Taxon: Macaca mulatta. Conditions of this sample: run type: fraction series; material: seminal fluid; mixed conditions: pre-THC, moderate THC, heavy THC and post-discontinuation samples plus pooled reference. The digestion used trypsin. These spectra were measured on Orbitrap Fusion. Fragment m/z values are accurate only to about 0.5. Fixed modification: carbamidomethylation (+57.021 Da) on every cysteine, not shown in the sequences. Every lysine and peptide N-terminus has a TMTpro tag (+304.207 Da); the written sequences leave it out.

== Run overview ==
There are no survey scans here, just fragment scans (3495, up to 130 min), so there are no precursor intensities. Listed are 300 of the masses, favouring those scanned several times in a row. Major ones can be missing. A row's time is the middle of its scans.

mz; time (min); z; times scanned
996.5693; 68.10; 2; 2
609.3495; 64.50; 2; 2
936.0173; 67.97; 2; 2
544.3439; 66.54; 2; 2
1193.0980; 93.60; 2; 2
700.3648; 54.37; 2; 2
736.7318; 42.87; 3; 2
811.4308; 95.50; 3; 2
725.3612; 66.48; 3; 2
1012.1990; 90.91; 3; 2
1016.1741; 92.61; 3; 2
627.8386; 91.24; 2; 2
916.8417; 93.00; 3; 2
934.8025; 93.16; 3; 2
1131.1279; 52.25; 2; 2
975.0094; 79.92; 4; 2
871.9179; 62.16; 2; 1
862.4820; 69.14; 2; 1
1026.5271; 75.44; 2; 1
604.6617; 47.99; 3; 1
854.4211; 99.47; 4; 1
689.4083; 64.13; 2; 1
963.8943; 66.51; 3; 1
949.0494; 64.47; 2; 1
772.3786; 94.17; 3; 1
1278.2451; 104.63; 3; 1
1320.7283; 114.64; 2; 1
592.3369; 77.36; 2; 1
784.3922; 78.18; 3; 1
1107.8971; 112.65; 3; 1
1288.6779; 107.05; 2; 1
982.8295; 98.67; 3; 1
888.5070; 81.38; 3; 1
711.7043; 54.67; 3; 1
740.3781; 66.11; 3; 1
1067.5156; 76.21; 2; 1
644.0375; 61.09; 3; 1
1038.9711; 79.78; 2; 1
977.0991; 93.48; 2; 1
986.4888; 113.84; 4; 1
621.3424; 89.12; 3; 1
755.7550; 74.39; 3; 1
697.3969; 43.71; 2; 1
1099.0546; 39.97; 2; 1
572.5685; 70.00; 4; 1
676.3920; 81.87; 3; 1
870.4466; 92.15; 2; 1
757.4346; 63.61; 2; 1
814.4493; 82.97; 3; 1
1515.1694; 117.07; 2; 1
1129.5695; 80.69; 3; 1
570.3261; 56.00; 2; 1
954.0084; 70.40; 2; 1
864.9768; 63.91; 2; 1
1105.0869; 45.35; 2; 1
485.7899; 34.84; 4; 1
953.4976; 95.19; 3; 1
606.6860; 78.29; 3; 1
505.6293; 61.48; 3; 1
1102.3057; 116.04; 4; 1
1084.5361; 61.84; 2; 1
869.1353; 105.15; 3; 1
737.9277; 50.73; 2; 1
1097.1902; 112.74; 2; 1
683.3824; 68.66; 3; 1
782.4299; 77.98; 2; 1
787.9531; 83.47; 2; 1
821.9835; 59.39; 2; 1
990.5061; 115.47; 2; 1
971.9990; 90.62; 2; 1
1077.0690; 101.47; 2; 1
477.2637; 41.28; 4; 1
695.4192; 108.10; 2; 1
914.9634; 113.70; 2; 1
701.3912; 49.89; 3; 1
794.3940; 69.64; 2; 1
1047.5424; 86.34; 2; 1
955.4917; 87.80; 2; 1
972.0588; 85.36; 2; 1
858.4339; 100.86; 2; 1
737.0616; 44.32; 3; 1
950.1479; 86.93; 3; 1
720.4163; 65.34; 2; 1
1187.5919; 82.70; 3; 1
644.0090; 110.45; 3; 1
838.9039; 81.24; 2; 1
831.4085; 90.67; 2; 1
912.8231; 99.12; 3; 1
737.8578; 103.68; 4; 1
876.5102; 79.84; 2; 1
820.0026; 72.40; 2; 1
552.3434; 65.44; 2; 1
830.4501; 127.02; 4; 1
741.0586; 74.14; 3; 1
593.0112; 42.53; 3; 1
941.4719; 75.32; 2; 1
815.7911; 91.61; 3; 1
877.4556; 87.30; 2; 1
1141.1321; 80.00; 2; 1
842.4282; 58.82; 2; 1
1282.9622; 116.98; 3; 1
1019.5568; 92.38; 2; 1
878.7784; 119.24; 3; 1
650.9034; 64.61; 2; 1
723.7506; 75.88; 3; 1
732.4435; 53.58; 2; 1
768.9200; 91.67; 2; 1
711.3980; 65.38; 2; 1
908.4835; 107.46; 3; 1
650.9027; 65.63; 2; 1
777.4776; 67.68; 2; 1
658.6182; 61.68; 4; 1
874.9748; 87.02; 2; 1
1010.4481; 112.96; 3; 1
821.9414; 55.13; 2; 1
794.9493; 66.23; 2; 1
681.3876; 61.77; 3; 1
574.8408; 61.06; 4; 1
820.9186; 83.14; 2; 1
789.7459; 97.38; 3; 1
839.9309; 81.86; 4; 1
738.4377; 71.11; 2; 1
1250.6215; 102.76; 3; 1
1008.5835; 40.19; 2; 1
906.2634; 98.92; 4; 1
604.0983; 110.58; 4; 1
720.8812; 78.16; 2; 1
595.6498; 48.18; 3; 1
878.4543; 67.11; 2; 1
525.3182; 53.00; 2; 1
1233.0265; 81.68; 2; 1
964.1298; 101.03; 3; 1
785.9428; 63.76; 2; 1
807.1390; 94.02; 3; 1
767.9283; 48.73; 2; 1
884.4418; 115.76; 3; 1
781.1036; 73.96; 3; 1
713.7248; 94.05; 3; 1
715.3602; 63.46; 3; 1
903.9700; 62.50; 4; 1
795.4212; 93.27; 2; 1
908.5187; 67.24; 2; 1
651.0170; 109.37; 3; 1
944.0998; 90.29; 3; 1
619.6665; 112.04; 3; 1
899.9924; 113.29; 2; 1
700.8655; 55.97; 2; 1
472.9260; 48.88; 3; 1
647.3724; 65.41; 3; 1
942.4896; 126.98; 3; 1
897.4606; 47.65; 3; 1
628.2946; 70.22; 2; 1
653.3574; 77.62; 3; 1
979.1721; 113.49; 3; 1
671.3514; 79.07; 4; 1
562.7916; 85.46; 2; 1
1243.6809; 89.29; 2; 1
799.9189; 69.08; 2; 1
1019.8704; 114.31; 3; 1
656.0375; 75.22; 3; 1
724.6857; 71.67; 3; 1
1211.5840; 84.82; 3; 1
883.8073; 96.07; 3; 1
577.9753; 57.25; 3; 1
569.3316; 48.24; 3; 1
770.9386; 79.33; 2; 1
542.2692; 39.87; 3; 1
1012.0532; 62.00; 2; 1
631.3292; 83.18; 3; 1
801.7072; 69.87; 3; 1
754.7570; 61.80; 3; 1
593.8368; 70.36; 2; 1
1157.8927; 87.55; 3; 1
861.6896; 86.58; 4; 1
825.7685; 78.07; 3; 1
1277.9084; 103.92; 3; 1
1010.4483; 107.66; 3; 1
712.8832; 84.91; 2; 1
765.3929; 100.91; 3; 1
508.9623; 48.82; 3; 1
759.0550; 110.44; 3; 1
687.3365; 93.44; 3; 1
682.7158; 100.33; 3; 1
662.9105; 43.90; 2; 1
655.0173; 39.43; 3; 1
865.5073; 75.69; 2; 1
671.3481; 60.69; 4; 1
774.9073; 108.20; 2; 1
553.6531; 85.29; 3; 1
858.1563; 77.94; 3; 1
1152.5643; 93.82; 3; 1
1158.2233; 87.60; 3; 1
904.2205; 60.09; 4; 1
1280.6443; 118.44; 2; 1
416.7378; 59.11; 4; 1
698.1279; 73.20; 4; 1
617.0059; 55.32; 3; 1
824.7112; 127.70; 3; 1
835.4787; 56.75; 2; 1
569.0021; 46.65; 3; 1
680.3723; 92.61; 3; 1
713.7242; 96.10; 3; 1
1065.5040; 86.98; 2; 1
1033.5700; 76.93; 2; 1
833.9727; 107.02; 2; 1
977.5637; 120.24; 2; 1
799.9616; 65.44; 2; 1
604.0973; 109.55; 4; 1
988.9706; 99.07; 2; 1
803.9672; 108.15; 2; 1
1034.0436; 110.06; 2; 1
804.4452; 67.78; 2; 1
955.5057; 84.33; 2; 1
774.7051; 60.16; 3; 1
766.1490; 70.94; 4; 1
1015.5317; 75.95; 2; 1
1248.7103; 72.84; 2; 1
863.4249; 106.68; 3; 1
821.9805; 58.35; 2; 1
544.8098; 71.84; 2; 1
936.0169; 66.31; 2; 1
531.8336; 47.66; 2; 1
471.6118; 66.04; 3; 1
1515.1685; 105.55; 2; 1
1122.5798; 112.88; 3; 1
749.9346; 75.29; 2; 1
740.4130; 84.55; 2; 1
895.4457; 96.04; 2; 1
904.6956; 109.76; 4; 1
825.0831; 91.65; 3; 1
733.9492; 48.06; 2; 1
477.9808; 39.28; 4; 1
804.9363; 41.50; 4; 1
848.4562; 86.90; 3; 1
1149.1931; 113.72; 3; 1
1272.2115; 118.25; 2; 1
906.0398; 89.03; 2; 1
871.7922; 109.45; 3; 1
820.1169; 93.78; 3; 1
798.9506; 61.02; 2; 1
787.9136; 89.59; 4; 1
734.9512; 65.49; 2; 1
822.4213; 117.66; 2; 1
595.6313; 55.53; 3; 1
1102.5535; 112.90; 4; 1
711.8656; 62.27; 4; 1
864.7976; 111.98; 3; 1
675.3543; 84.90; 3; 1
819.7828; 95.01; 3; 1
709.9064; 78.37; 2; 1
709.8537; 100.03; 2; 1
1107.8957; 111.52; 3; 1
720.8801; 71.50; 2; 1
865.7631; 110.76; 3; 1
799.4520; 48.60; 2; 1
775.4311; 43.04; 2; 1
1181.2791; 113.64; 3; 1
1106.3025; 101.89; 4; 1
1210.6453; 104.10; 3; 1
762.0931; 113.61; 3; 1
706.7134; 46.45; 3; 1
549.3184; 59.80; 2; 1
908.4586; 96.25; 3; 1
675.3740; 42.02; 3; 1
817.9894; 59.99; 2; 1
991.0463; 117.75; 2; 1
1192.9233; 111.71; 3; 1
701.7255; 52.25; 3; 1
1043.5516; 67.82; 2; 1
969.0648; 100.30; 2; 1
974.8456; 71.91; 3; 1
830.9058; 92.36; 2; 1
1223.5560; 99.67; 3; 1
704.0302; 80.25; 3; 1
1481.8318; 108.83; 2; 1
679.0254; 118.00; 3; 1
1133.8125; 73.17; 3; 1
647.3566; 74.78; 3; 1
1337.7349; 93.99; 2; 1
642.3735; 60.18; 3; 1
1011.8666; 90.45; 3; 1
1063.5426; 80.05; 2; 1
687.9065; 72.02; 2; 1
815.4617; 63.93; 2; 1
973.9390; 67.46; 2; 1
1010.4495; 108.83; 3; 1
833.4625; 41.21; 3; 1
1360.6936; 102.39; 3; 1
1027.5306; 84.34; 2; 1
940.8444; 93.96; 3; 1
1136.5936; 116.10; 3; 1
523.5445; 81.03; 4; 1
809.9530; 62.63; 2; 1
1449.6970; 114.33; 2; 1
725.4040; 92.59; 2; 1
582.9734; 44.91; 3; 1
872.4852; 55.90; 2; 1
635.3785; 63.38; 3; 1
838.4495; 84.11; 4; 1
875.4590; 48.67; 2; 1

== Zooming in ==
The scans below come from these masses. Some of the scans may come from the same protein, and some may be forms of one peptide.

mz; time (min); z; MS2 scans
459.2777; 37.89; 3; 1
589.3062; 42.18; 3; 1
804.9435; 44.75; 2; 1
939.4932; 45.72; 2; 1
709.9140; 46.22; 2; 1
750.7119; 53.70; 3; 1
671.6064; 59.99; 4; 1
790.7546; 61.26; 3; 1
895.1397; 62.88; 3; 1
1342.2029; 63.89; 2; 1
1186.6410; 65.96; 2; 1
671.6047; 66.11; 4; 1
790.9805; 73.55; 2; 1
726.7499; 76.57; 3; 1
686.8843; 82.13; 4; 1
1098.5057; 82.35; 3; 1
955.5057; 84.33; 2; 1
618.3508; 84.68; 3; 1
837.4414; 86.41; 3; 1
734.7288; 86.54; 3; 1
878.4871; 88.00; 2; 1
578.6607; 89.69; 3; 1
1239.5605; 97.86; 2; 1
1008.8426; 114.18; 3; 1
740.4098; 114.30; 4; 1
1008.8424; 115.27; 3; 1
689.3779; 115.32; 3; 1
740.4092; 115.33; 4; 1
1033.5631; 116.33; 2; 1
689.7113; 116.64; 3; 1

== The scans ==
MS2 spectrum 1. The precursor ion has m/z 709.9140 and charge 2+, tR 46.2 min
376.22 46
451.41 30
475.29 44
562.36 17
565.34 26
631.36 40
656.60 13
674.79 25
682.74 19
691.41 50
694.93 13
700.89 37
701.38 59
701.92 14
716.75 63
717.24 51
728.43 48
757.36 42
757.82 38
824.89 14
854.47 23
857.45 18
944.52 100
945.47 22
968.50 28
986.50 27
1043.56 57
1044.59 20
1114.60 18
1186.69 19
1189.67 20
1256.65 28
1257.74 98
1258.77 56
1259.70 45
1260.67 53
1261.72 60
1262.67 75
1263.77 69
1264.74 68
Peptide call: AVSEYNK
Match confidence: high, 99%
Source protein: Cystatin-C (CST3, O19092)
Ion assignments:
376.22: b1
451.41: y1
475.29: b2
562.36: b3
565.34: y2
691.41: b4
701.38: p-18^2+
728.43: y3
854.47: b5
857.45: y4
944.52: y5
945.47: y5 13C
968.50: b6
1043.56: y6
1044.59: y6 13C

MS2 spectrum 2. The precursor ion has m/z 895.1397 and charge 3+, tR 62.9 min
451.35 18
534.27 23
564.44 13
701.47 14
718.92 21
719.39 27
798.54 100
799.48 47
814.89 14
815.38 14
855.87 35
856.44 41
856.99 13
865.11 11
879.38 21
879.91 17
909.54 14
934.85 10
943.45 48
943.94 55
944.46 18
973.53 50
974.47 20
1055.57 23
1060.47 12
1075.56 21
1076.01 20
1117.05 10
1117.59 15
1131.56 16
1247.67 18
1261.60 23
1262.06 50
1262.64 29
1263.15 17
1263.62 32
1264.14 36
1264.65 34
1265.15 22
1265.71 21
Peptide call: TQPNLDNCPFHEQPHLK
Match confidence: high, 99%
Source protein: Cystatin-C (CST3, O19092)
Ion assignments:
451.35: y1
534.27: b2
564.44: y2
701.47: y3
719.39: y9^2+
798.54: y4
799.48: y4 13C
814.89: b11^2+
856.44: y11^2+
879.38: b12^2+
909.54: y5-17
943.94: b13^2+
973.53: b6
974.47: b6 13C
1055.57: y6
1060.47: b15^2+
1075.56: y15^2+
1117.05: b16^2+
1247.67: b8

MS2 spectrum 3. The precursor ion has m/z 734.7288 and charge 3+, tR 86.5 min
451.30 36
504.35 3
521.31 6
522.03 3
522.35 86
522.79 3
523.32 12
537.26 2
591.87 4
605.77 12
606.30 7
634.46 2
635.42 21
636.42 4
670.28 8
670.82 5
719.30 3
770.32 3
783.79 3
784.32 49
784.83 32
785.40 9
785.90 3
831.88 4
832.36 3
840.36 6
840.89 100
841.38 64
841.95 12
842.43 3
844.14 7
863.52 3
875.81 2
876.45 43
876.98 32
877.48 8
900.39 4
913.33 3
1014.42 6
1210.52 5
Peptide call: TMSEM(ox)GGPVEDLIAK
Match confidence: fairly high, 90%
Not ruled out: TM(ox)SEMGGPVEDLIAK (very low, 5%)
The site of the modification is ambiguous.
Source protein: Cathepsin D (IFITM10, A0A5F7ZK31)
Ion assignments, assuming the first:
451.30: y1
504.35: y2-18
522.35: y2
537.26: b2
605.77: b9^2+
635.42: y3
636.42: y3 13C
670.28: b10^2+
784.32: b12^2+
831.88: b13-18^2+
840.89: b13^2+
863.52: y5
876.45: b14^2+
900.39: b5
1014.42: b7
1210.52: b9

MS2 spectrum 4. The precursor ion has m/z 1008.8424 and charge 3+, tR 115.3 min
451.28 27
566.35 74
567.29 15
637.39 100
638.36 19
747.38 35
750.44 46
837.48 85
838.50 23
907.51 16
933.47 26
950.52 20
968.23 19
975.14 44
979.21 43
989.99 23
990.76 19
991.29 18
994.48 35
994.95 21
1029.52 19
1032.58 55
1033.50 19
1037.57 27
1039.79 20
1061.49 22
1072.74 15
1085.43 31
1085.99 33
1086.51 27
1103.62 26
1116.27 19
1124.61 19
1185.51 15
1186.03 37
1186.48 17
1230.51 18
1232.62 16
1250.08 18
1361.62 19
Peptide call: ANDAAWVAEEDYFNSSLSLADK
Match confidence: high, 99%
Source protein: Arrestin domain-containing protein 1 (ARRDC1, H9ZFD9)
Ion assignments:
451.28: y1
566.35: y2
567.29: y2 13C
637.39: y3
638.36: y3 13C
747.38: b5
750.44: y4
837.48: y5
838.50: y5 13C
933.47: b6
950.52: y6
994.48: b15^2+
1032.58: b7
1033.50: b7 13C
1037.57: y7
1103.62: b8
1124.61: y8
1185.51: b19-18^2+
1230.51: b20^2+
1232.62: b9
1361.62: b10

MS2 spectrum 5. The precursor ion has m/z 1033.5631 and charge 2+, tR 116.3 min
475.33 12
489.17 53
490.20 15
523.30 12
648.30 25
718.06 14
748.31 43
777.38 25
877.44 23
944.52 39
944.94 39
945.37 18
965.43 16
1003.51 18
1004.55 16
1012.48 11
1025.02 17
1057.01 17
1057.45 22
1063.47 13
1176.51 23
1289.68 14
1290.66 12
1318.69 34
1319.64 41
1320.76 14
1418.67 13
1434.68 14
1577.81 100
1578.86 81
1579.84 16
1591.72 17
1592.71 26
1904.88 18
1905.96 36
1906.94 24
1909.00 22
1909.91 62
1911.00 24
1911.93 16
Peptide call: GLGTDESVLIEVLCTR
Match confidence: fairly high, 90%
Source protein: Annexin (ANXA13, A0A5F7ZE55)
Ion assignments:
475.33: b2
648.30: y5
748.31: b5
777.38: y6
877.44: b6
1003.51: y8
1063.47: b8
1176.51: b9
1289.68: b10
1290.66: b10 13C
1318.69: y11
1418.67: b11
1591.72: y14

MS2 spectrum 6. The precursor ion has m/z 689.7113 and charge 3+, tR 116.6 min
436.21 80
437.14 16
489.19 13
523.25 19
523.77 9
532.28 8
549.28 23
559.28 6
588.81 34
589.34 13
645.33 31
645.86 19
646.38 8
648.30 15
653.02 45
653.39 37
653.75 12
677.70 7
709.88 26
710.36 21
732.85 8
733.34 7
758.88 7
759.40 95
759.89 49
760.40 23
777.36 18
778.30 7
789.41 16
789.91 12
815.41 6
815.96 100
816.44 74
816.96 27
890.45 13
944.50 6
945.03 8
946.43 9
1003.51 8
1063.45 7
Peptide call: GLGTDESVLIEVLCTR at M+1
Match confidence: fairly high, 90%
Source protein: Annexin (ANXA13, A0A5F7ZE55)
Ion assignments:
436.21: y3
437.14: y3 13C
523.25: b8-18^2+
532.28: b3 or b8^2+
549.28: y4
588.81: b9^2+
645.33: b10^2+
648.30: y5
709.88: b11^2+
758.88: y13-18^2+
759.40: b12^2+
777.36: y6
778.30: y6 13C
815.96: b13^2+
890.45: y7
946.43: b7-18 or b15^2+
1003.51: y8
1063.45: b8

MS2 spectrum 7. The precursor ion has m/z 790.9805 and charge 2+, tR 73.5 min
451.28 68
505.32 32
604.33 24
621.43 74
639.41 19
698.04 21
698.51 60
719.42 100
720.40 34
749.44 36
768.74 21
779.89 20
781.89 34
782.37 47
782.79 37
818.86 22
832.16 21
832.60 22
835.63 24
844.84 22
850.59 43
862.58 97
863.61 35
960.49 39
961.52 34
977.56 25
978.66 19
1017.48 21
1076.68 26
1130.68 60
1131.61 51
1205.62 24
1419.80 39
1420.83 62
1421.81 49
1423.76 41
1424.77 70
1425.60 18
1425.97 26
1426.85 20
Peptide call: AEVDLQGIK
Match confidence: high, 99%
Source protein: Annexin (ANXA13, A0A5F7ZE55)
Ion assignments:
451.28: y1
505.32: b2
604.33: b3
621.43: y3
719.42: b4
720.40: b4 13C
749.44: y4
782.37: p-18^2+
782.79: p-17^2+
832.60: b5
862.58: y5
863.61: y5 13C
960.49: b6
977.56: y6
978.66: y6 13C
1017.48: b7
1076.68: y7
1130.68: b8
1131.61: b8 13C
1205.62: y8

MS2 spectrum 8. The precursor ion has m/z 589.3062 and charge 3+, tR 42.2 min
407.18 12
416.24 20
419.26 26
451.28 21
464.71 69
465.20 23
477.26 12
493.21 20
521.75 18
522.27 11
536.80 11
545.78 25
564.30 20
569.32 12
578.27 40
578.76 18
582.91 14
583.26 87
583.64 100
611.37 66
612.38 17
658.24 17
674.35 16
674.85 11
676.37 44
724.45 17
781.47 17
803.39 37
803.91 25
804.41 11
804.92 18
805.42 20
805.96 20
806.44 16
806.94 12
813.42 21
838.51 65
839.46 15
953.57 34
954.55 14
Peptide call: NPCHN(deam)GGLCK
Match confidence: high, 99%
Source protein: Lactadherin isoform a (MFGE8, G7MYS0)
Ion assignments:
407.18: b4^2+
419.26: b1
451.28: y1
464.71: b5^2+
477.26: y6^2+
493.21: b6^2+
521.75: b7^2+
545.78: y7^2+
569.32: b8-18^2+
578.27: b8^2+
583.64: p-18^3+
611.37: y2
612.38: y2 13C
674.35: y9^2+
676.37: b3
724.45: y3
781.47: y4
813.42: b4
838.51: y5
839.46: y5 13C
953.57: y6
954.55: y6 13C

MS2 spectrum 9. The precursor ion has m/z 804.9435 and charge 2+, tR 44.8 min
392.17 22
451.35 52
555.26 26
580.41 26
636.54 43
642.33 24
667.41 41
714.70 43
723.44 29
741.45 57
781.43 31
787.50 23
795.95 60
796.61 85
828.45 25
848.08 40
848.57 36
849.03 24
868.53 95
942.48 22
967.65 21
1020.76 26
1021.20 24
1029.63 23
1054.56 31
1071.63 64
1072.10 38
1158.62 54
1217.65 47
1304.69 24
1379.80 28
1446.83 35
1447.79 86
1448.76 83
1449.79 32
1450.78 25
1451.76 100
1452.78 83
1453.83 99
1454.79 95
Peptide call: SYSVSNSEK
Match confidence: high, 99%
Source protein: Cathepsin B (CTSB, A0A5F7ZQG5)
Ion assignments:
392.17: b1
451.35: y1
555.26: b2
580.41: y2
642.33: b3
667.41: y3
723.44: b4-18
741.45: b4
781.43: y4
795.95: p-18^2+
828.45: b5
868.53: y5
942.48: b6
967.65: y6
1029.63: b7
1054.56: y7
1158.62: b8
1217.65: y8

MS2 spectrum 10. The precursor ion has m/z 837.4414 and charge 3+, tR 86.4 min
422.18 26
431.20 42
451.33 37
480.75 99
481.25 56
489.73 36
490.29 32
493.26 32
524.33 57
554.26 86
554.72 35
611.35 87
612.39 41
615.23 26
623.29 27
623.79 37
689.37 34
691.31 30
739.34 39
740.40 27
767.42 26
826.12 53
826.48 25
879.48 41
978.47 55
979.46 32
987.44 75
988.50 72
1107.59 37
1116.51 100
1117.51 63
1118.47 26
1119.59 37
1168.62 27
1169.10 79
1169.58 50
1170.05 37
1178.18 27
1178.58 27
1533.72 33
Peptide call: STPTSTVESSLEFTQSHLVR
Match confidence: high, 99%
Source protein: Carboxypeptidase (SCPEP1, H9ZBZ0)
Ion assignments:
493.26: b2
524.33: y4
611.35: y5
612.39: y5 13C
615.23: y10^2+
691.31: b4
739.34: y6
879.48: b6
978.47: b7
979.46: b7 13C
987.44: y8
1107.59: b8
1116.51: y9
1117.51: y9 13C
1169.10: b19^2+

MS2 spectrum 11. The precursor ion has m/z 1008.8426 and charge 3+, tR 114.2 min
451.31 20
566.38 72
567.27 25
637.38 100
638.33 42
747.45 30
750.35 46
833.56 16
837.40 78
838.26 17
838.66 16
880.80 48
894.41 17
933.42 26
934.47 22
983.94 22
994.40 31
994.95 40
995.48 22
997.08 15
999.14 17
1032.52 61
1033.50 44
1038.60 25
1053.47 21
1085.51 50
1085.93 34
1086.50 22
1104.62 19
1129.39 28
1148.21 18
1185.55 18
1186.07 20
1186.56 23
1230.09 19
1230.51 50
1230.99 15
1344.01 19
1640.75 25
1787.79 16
Same precursor as scan 4. Shared peaks include that scan's b7, b15^2+, b20^2+, y1, y2, y3, y4 and y5.
Peptide call: ANDAAWVAEEDYFNSSLSLADK
Match confidence: fairly high, 90%
Source protein: Arrestin domain-containing protein 1 (ARRDC1, H9ZFD9)
Ion assignments:
451.31: y1
566.38: y2
567.27: y2 13C
637.38: y3
638.33: y3 13C
747.45: b5
750.35: y4
837.40: y5
838.26: y5 13C
894.41: b13^2+
933.42: b6
994.95: b15^2+
997.08: y15^2+
1032.52: b7
1033.50: b7 13C
1085.51: b17-18^2+ or b8-18
1185.55: b19-18^2+
1230.51: b20^2+

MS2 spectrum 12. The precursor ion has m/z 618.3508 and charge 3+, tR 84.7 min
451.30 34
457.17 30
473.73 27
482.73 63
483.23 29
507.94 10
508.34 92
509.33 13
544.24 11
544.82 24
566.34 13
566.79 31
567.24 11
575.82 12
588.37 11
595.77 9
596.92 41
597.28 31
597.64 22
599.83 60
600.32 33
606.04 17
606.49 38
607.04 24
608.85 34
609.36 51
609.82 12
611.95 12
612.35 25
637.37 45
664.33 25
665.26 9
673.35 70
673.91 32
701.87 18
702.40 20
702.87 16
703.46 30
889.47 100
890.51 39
Peptide call: AVIDWPTEEGK
Match confidence: high, 99%
Source protein: Carboxypeptidase (SCPEP1, H9ZBZ0)
Ion assignments:
451.30: y1
482.73: y6^2+
508.34: y2
509.33: y2 13C
544.24: b7^2+
575.82: y7^2+
588.37: b3
599.83: b8-18^2+
608.85: b8^2+
612.35: p-18^3+
637.37: y3
664.33: b9-18^2+
673.35: b9^2+
701.87: b10^2+
703.46: b4
889.47: b5
890.51: b5 13C

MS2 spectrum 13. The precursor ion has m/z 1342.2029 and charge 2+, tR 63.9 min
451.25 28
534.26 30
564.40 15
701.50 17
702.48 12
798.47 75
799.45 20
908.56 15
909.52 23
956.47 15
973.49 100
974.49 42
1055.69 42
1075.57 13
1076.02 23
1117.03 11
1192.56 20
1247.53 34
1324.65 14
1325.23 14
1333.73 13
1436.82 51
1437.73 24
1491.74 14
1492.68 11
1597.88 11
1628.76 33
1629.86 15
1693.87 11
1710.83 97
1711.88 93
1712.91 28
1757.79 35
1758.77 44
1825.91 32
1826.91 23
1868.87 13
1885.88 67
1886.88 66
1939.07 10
The same neutral mass as scan 2, in a different charge state. The peaks in common include scan 2's b8, b16^2+, y1, y2, y3, y4, y6 and y15^2+.
Peptide call: TQPNLDNCPFHEQPHLK
Match confidence: high, 99%
Source protein: Cystatin-C (CST3, O19092)
Ion assignments:
451.25: y1
534.26: b2
564.40: y2
701.50: y3
798.47: y4
799.45: y4 13C
908.56: y5-18
909.52: y5-17
956.47: b6-17
973.49: b6
974.49: b6 13C
1055.69: y6
1076.02: y15^2+
1117.03: b16^2+
1192.56: y7
1247.53: b8
1436.82: y9
1437.73: y9 13C
1491.74: b10
1492.68: b10 13C
1628.76: b11
1629.86: b11 13C
1693.87: y11-17
1710.83: y11
1711.88: y11 13C
1757.79: b12
1758.77: b12 13C
1825.91: y12
1826.91: y12 13C
1868.87: b13-17
1885.88: b13
1886.88: b13 13C
1939.07: y13

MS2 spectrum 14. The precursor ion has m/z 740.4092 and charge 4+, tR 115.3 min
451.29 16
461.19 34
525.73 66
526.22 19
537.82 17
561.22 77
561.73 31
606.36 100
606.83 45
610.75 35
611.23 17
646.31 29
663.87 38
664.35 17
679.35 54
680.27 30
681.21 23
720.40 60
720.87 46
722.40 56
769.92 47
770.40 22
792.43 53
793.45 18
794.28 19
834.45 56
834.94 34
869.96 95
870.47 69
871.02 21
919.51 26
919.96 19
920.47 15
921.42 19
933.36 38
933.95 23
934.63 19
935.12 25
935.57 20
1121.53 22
Peptide call: SDTALEEAVAEVLDHRPIEQK
Match confidence: high, 99%
Source protein: Exopolyphosphatase PRUNE1 (PRUNE1, F6T7I7)
Ion assignments:
451.29: y1
537.82: y6^2+
606.36: y7^2+
646.31: b10^2+
663.87: y8^2+
679.35: b4
680.27: b4 13C
720.40: y9^2+
769.92: y10^2+
792.43: b5
793.45: b5 13C
794.28: b19^3+
834.45: y11^2+
869.96: y12^2+
919.51: y13^2+
921.42: b6
933.95: b15-18^2+
1121.53: b8

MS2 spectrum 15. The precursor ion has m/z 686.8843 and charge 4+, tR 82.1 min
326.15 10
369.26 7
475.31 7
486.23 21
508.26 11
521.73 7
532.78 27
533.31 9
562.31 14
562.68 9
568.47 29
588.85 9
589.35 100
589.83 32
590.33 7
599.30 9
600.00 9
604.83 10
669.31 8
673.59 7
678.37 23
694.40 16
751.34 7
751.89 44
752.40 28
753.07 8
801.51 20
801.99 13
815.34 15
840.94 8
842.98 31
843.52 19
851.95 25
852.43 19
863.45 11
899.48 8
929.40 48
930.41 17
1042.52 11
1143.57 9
Peptide call: KPDDIPIDVTINESISHSR
Match confidence: high, 99%
Source protein: Interleukin-1 receptor accessory protein (IL1RAP, P59822)
Ion assignments:
369.26: b1^2+
475.31: b3^2+
486.23: y4
521.73: y9^2+
532.78: b4^2+
589.35: b5^2+
599.30: y5
669.31: y6-17
694.40: b7^2+
751.89: b8^2+
801.51: b9^2+
815.34: y7
840.94: y15^2+
842.98: b10-18^2+
851.95: b10^2+
899.48: b11-18^2+
929.40: y8
930.41: y8 13C
1042.52: y9
1143.57: y10

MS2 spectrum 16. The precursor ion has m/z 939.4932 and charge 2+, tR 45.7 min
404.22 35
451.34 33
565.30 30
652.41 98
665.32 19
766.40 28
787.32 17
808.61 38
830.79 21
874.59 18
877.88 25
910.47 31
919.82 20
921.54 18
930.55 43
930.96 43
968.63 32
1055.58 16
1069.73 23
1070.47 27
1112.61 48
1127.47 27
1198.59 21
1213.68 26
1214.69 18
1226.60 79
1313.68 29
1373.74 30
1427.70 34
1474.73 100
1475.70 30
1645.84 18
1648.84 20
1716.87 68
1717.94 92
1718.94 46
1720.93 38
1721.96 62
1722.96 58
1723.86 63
Peptide call: VTCTGSCGVSNK
Match confidence: high, 99%
Source protein: Arrestin domain-containing protein 1 (ARRDC1, H9ZFD9)
Ion assignments:
404.22: b1
451.34: y1
565.30: y2
652.41: y3
665.32: b3
766.40: b4
808.61: y5
910.47: b6
930.55: p-18^2+
968.63: y6
1055.58: y7
1070.47: b7
1112.61: y8
1127.47: b8
1198.59: a9
1213.68: y9
1214.69: y9 13C
1226.60: b9
1313.68: b10
1373.74: y10
1427.70: b11
1474.73: y11
1475.70: y11 13C

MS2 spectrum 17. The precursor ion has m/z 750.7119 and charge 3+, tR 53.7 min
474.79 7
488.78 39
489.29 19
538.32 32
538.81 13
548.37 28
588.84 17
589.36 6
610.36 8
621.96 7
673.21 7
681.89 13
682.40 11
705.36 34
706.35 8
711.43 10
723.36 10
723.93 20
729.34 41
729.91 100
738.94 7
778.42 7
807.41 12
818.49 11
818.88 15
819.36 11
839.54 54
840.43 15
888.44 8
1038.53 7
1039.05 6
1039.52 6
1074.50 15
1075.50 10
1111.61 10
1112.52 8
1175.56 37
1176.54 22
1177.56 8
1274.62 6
Peptide call: SGVYQHVTGEM(ox)MGGHAIR
Match confidence: medium, 65%
Not ruled out: SGVYQHVTGEMM(ox)GGHAIR (very low, 35%)
The site of the modification is ambiguous.
Source protein: Cathepsin B (CTSB, A0A5F7ZQG5)
Ion assignments, assuming the first:
488.78: b6^2+
548.37: b3
610.36: y6
681.89: b10^2+
711.43: b4
723.36: y7-18
839.54: b5
840.43: b5 13C
888.44: y8
1038.53: b17^2+
1074.50: y10
1075.50: y10 13C
1175.56: y11
1176.54: y11 13C
1274.62: y12

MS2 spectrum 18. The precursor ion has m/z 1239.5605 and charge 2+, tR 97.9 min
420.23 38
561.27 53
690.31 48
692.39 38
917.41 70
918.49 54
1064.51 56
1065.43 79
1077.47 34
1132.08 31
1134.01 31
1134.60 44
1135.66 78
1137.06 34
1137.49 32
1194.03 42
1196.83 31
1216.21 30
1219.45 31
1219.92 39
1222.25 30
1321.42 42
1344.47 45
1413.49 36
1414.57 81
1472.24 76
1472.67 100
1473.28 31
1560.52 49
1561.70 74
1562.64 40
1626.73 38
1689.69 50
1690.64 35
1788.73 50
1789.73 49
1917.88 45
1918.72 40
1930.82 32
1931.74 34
Peptide call: DQ(deam)GSCGSCWAFGAVEAISDR
Match confidence: very low, 30%
Source protein: Cathepsin B (CTSB, A0A5F7ZQG5), if the peptide is right
Ion assignments:
420.23: b1
561.27: y5
690.31: y6
917.41: y9
1064.51: y10
1135.66: y11
1414.57: b10
1561.70: b11
1562.64: b11 13C
1689.69: b13
1690.64: b13 13C
1788.73: b14
1789.73: b14 13C
1917.88: b15
1918.72: b15 13C

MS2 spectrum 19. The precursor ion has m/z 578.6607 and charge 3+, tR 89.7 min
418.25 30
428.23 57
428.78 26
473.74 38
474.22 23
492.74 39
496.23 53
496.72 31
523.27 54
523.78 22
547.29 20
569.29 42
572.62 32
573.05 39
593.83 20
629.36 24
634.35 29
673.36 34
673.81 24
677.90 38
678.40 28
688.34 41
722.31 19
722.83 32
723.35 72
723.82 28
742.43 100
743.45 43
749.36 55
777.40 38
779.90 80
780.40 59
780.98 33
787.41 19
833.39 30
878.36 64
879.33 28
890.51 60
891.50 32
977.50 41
Peptide call: none found

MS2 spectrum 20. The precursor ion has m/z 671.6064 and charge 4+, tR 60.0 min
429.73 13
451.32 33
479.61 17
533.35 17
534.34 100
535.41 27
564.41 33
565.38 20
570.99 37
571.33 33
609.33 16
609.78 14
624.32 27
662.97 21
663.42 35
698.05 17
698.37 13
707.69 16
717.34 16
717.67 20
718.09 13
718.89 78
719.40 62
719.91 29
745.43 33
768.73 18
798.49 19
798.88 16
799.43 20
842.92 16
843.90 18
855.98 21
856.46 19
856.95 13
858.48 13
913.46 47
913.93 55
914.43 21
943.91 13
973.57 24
Same neutral mass as scan 2, at another charge, but 3 min earlier. The peaks in common include that scan's b2, b6, b13^2+, y1, y2, y4, y9^2+ and y11^2+.
Peptide call: TQPNLDNCPFHEQPHLK
Match confidence: high, 99%
Source protein: Cystatin-C (CST3, O19092)
Ion assignments:
451.32: y1
534.34: b2
535.41: b2 13C
564.41: y2
570.99: y11^3+
624.32: b8^2+
718.89: y9^2+
745.43: b4
798.49: y4
798.88: y10^2+
855.98: y11^2+
858.48: b5
913.93: y12^2+
943.91: b13^2+
973.57: b6

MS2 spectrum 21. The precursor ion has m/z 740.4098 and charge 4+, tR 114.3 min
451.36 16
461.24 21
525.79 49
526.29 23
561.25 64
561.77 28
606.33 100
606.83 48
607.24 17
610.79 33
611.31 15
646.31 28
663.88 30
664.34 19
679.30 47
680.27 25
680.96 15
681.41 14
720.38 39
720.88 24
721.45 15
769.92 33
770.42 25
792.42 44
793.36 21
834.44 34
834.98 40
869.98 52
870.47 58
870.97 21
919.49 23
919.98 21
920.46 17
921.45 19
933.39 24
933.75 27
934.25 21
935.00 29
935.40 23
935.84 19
The same precursor as scan 14. Recurring here: scan 14's b6, b10^2+, y1, y7^2+, y9^2+, y10^2+, y11^2+ and y13^2+.
Peptide call: SDTALEEAVAEVLDHRPIEQK
Match confidence: high, 99%
Source protein: Exopolyphosphatase PRUNE1 (PRUNE1, F6T7I7)
Ion assignments:
451.36: y1
606.33: y7^2+
646.31: b10^2+
679.30: b4
680.27: b4 13C
720.38: y9^2+
769.92: y10^2+
792.42: b5
793.36: b5 13C
834.44: y11^2+
870.47: y12^2+
919.49: y13^2+
921.45: b6

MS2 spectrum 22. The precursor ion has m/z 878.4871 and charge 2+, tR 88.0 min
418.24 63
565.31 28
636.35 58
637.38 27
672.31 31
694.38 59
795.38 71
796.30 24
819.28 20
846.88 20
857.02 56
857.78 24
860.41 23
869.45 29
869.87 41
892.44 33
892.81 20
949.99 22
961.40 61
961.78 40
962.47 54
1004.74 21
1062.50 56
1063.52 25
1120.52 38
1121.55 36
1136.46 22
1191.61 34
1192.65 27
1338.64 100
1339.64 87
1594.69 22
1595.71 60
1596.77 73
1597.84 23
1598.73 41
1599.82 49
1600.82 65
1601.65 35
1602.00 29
Peptide call: LFETPVEAQYVR
Match confidence: high, 99%
Source protein: Lactadherin isoform a (MFGE8, G7MYS0)
Ion assignments:
418.24: b1
565.31: b2 or y4
636.35: y5
637.38: y5 13C
694.38: b3
795.38: b4
796.30: b4 13C
869.45: p-18^2+
892.44: b5
961.40: y8
1062.50: y9
1063.52: y9 13C
1120.52: b7
1191.61: y10 or b8
1338.64: y11
1339.64: y11 13C

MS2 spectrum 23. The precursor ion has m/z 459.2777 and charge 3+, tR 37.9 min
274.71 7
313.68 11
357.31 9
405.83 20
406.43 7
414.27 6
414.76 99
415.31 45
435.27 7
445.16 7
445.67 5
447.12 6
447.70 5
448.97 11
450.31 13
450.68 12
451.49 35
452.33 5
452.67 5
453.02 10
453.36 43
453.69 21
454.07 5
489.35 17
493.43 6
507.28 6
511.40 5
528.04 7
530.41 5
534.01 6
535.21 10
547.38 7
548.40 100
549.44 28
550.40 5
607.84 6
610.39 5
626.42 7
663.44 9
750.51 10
Peptide call: ALHSDPK
Match confidence: medium, 70%
Source protein: Carboxypeptidase (SCPEP1, H9ZBZ0), if the peptide is right
Ion assignments:
274.71: y2^2+
313.68: b3^2+
357.31: b4^2+
405.83: b5-18^2+
414.76: b5^2+
451.49: y1
452.33: y1 13C
453.36: p-18^3+
489.35: b2
530.41: y2-18
548.40: y2
549.44: y2 13C
626.42: b3
663.44: y3
750.51: y4

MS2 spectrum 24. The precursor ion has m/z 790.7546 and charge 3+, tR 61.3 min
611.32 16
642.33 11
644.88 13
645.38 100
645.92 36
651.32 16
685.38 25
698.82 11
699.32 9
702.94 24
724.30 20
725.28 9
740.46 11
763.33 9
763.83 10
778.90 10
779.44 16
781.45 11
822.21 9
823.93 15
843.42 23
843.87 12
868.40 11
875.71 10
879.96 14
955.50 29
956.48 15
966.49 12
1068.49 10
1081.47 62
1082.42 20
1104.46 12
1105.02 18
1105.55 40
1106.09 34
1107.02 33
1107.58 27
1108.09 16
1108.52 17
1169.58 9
Peptide call: EVTFPANHTISQECK at M+1
Match confidence: high, 99%
Source protein: Testis-specific serine/threonine-protein kinase 4 (EGK_18056, A0A8J8XDM6)
Ion assignments:
611.32: y2
651.32: b9^2+
740.46: y3
763.33: b4-18
781.45: b4
868.40: y4 or y12^2+
879.96: b13^2+
955.50: y5
956.48: y5 13C
1068.49: y6
1169.58: y7

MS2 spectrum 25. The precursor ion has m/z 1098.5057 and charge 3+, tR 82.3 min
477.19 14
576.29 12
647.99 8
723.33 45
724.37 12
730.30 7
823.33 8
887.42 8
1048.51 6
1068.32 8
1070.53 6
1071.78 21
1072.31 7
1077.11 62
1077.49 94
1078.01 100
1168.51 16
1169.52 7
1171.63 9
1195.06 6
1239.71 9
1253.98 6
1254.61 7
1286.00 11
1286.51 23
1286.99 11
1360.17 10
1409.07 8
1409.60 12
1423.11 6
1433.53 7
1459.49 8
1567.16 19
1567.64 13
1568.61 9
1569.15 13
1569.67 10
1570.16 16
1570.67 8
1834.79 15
Peptide call: GDVFPSYTCTCLEGYAGSHCEM(ox)K
Match confidence: fairly high, 90%
Source protein: Lactadherin isoform a (MFGE8, G7MYS0)
Ion assignments:
477.19: b2
576.29: b3
723.33: b4
724.37: b4 13C
730.30: y10^2+
887.42: y4
1070.53: b7
1168.51: y7
1169.52: y7 13C
1171.63: b8
1195.06: b19-18^2+
1239.71: y8
1286.51: y19^2+
1409.60: y21^2+
1459.49: y10
1834.79: b13

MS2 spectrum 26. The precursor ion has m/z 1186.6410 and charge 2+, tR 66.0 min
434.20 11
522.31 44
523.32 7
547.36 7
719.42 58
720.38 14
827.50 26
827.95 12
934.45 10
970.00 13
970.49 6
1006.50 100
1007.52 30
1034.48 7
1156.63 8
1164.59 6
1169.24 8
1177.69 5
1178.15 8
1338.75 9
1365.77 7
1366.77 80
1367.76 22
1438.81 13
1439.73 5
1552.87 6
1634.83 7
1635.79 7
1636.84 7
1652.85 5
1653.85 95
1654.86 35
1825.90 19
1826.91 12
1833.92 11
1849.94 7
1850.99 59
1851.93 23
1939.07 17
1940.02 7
Peptide call: EIGDTNKPGNTDFSIR
Match confidence: high, 99%
Source protein: Ig-like domain-containing protein (LOC717432, A0A5F8A179)
Ion assignments:
434.20: b1
522.31: y4
523.32: y4 13C
547.36: b2
719.42: b4
827.50: y12^2+
934.45: b6
970.00: y15^2+
1006.50: y9
1007.52: y9 13C
1177.69: p-18^2+
1338.75: a7
1366.77: b7
1367.76: b7 13C
1438.81: y10
1439.73: y10 13C
1552.87: y11
1634.83: b10
1653.85: y12
1654.86: y12 13C
1825.90: y14
1826.91: y14 13C
1833.92: b12-17
1850.99: b12
1851.93: b12 13C
1939.07: y15
1940.02: y15 13C

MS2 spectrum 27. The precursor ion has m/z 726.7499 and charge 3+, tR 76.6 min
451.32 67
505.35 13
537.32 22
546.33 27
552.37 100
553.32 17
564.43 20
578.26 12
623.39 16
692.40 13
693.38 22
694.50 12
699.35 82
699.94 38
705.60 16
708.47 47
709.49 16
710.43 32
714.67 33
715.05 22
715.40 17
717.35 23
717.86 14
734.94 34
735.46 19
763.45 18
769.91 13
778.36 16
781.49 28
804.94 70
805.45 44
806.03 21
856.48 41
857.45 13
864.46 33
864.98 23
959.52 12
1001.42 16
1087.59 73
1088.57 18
Peptide call: SIPDIEQPNVASATK
Match confidence: high, 99%
Source protein: Arrestin domain-containing protein 1 (ARRDC1, H9ZFD9)
Ion assignments:
451.32: y1
505.35: b2
537.32: y8-18^2+
546.33: y8^2+
552.37: y2
553.32: y2 13C
623.39: y3
692.40: y4-18
693.38: y4-17
694.50: y4-17 13C
699.35: b10^2+ or b4-18
710.43: y4
717.35: b4
734.94: b11^2+
763.45: y5-18
778.36: b12^2+
781.49: y5
804.94: b13-18^2+
864.46: b14^2+
959.52: b6
1087.59: b7
1088.57: b7 13C

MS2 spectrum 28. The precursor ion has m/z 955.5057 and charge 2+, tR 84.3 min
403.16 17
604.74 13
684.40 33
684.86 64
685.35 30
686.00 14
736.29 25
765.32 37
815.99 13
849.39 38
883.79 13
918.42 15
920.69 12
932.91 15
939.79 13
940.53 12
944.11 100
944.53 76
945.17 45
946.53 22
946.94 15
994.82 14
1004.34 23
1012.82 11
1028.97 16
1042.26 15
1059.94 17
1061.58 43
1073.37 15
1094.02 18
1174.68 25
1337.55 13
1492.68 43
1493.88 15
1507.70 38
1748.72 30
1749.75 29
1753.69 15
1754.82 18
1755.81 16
Peptide call: ISETNVILSMDNNR
Match confidence: medium, 65%
Source protein: Keratin, type II cytoskeletal 1 (KRT1, P04264, Homo sapiens) (or a close relative), a common contaminant, if the peptide is right
Ion assignments:
403.16: y3
736.29: y6
849.39: y7 or b5
946.53: p-18^2+
1061.58: y9 or b7
1174.68: b8
1492.68: y13
1493.88: y13 13C
1507.70: b11

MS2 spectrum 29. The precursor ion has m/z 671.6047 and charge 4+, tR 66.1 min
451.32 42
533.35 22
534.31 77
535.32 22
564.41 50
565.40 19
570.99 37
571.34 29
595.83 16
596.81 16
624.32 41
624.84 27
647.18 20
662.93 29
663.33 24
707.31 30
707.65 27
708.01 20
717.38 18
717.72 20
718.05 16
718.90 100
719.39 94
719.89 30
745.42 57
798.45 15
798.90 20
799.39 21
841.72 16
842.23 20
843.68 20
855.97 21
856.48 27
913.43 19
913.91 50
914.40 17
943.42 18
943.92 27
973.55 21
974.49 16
The same neutral mass as scan 13, at another charge, but 2 min later. The peaks in common include that scan's b2, b6, y1, y2 and y4.
Peptide call: TQPNLDNCPFHEQPHLK
Match confidence: high, 99%
Source protein: Cystatin-C (CST3, O19092)
Ion assignments:
451.32: y1
534.31: b2
535.32: b2 13C
564.41: y2
565.40: y2 13C
570.99: y11^3+
596.81: y7^2+
624.32: b8^2+
707.31: b15^3+
717.38: a4 or y15^3+
718.90: y9^2+
745.42: b4
798.45: y4
799.39: y10^2+
855.97: y11^2+
913.91: y12^2+
943.92: b13^2+
973.55: b6
974.49: b6 13C

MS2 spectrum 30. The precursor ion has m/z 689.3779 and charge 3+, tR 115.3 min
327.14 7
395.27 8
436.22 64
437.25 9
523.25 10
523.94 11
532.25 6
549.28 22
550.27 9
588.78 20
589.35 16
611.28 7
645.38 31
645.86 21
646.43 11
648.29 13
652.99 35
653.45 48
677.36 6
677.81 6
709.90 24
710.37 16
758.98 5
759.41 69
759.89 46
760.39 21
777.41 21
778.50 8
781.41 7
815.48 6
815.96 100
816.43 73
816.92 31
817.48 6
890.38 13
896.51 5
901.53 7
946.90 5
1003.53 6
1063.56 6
The same neutral mass as scan 5, in a different charge state. Recurring here: that scan's b8, y5, y6 and y8.
Peptide call: GLGTDESVLIEVLCTR
Match confidence: fairly high, 90%
Source protein: Annexin (ANXA13, A0A5F7ZE55)
Ion assignments:
436.22: y3
437.25: y3 13C
523.25: b8-18^2+
549.28: y4
550.27: y4 13C
588.78: b9^2+
645.38: b10^2+
648.29: y5
709.90: b11^2+
758.98: y13-18^2+
759.41: b12^2+
777.41: y6
778.50: y6 13C
815.96: b13^2+
890.38: y7
1003.53: y8
1063.56: b8

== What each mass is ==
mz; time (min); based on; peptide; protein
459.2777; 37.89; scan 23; ALHSDPK (uncertain); SCPEP1, if the peptide is right
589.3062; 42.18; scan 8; NPCHN(deam)GGLCK; MFGE8
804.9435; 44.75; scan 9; SYSVSNSEK; CTSB
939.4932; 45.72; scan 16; VTCTGSCGVSNK; ARRDC1
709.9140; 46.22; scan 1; AVSEYNK; CST3
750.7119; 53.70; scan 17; SGVYQHVTGEM(ox)MGGHAIR (site uncertain); CTSB
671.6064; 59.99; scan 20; TQPNLDNCPFHEQPHLK; CST3
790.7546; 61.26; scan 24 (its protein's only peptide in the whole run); EVTFPANHTISQECK at M+1; Testis-specific serine/threonine-protein kinase 4 (A0A8J8XDM6) (rests on one peptide)
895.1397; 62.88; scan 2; TQPNLDNCPFHEQPHLK; CST3
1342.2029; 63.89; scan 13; TQPNLDNCPFHEQPHLK; CST3
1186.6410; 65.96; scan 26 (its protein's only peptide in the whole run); EIGDTNKPGNTDFSIR; Ig-like domain-containing protein (A0A5F8A179) (rests on one peptide)
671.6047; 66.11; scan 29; TQPNLDNCPFHEQPHLK; CST3
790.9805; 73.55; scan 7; AEVDLQGIK; ANXA13
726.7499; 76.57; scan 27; SIPDIEQPNVASATK; ARRDC1
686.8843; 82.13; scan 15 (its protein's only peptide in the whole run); KPDDIPIDVTINESISHSR; IL1RAP (rests on one peptide)
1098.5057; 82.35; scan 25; GDVFPSYTCTCLEGYAGSHCEM(ox)K; MFGE8
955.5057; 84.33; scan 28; ISETNVILSMDNNR (uncertain); KRT1 of Homo sapiens (or a close relative), a contaminant, if the peptide is right
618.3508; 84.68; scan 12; AVIDWPTEEGK; SCPEP1
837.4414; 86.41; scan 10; STPTSTVESSLEFTQSHLVR; SCPEP1
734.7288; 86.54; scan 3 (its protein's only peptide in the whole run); TMSEM(ox)GGPVEDLIAK (site uncertain); IFITM10 (rests on one peptide)
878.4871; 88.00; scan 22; LFETPVEAQYVR; MFGE8
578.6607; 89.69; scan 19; unknown; -
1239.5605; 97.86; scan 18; DQ(deam)GSCGSCWAFGAVEAISDR (only a guess); CTSB, if the peptide is right
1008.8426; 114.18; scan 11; ANDAAWVAEEDYFNSSLSLADK; ARRDC1
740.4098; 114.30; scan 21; SDTALEEAVAEVLDHRPIEQK; PRUNE1
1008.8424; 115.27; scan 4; ANDAAWVAEEDYFNSSLSLADK; ARRDC1
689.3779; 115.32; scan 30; GLGTDESVLIEVLCTR; ANXA13
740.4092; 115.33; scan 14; SDTALEEAVAEVLDHRPIEQK; PRUNE1
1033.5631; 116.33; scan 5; GLGTDESVLIEVLCTR; ANXA13
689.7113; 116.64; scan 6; GLGTDESVLIEVLCTR at M+1; ANXA13

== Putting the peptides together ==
- Scans 1, 2, 13, 20 and 29: 2 peptides of Cystatin-C (CST3, O19092). These scans cover residues 56-62 and 102-118 of its 146 residues.
- Scans 4, 11, 16 and 27: 3 peptides of Arrestin domain-containing protein 1 (ARRDC1, H9ZFD9). These scans cover residues 43-76 and 140-154 of its 431 residues.
- Scans 5, 6, 7 and 30: 2 peptides of Annexin (ANXA13, A0A5F7ZE55). These scans cover residues 142-157 and 317-325 of its 357 residues.
- Scans 8, 22 and 25: 3 peptides of Lactadherin isoform a (MFGE8, G7MYS0). These scans cover residues 30-39, 47-69 and 195-206 of its 387 residues.
- Scans 9 and 17: 2 peptides of Cathepsin B (CTSB, A0A5F7ZQG5). These scans cover residues 229-237 and 264-281 of its 453 residues. Scan 18 may belong here too.
- Scans 10 and 12: 2 peptides of Carboxypeptidase (SCPEP1, H9ZBZ0). These scans cover residues 27-37 and 276-295 of its 452 residues. Scan 23 may belong here too.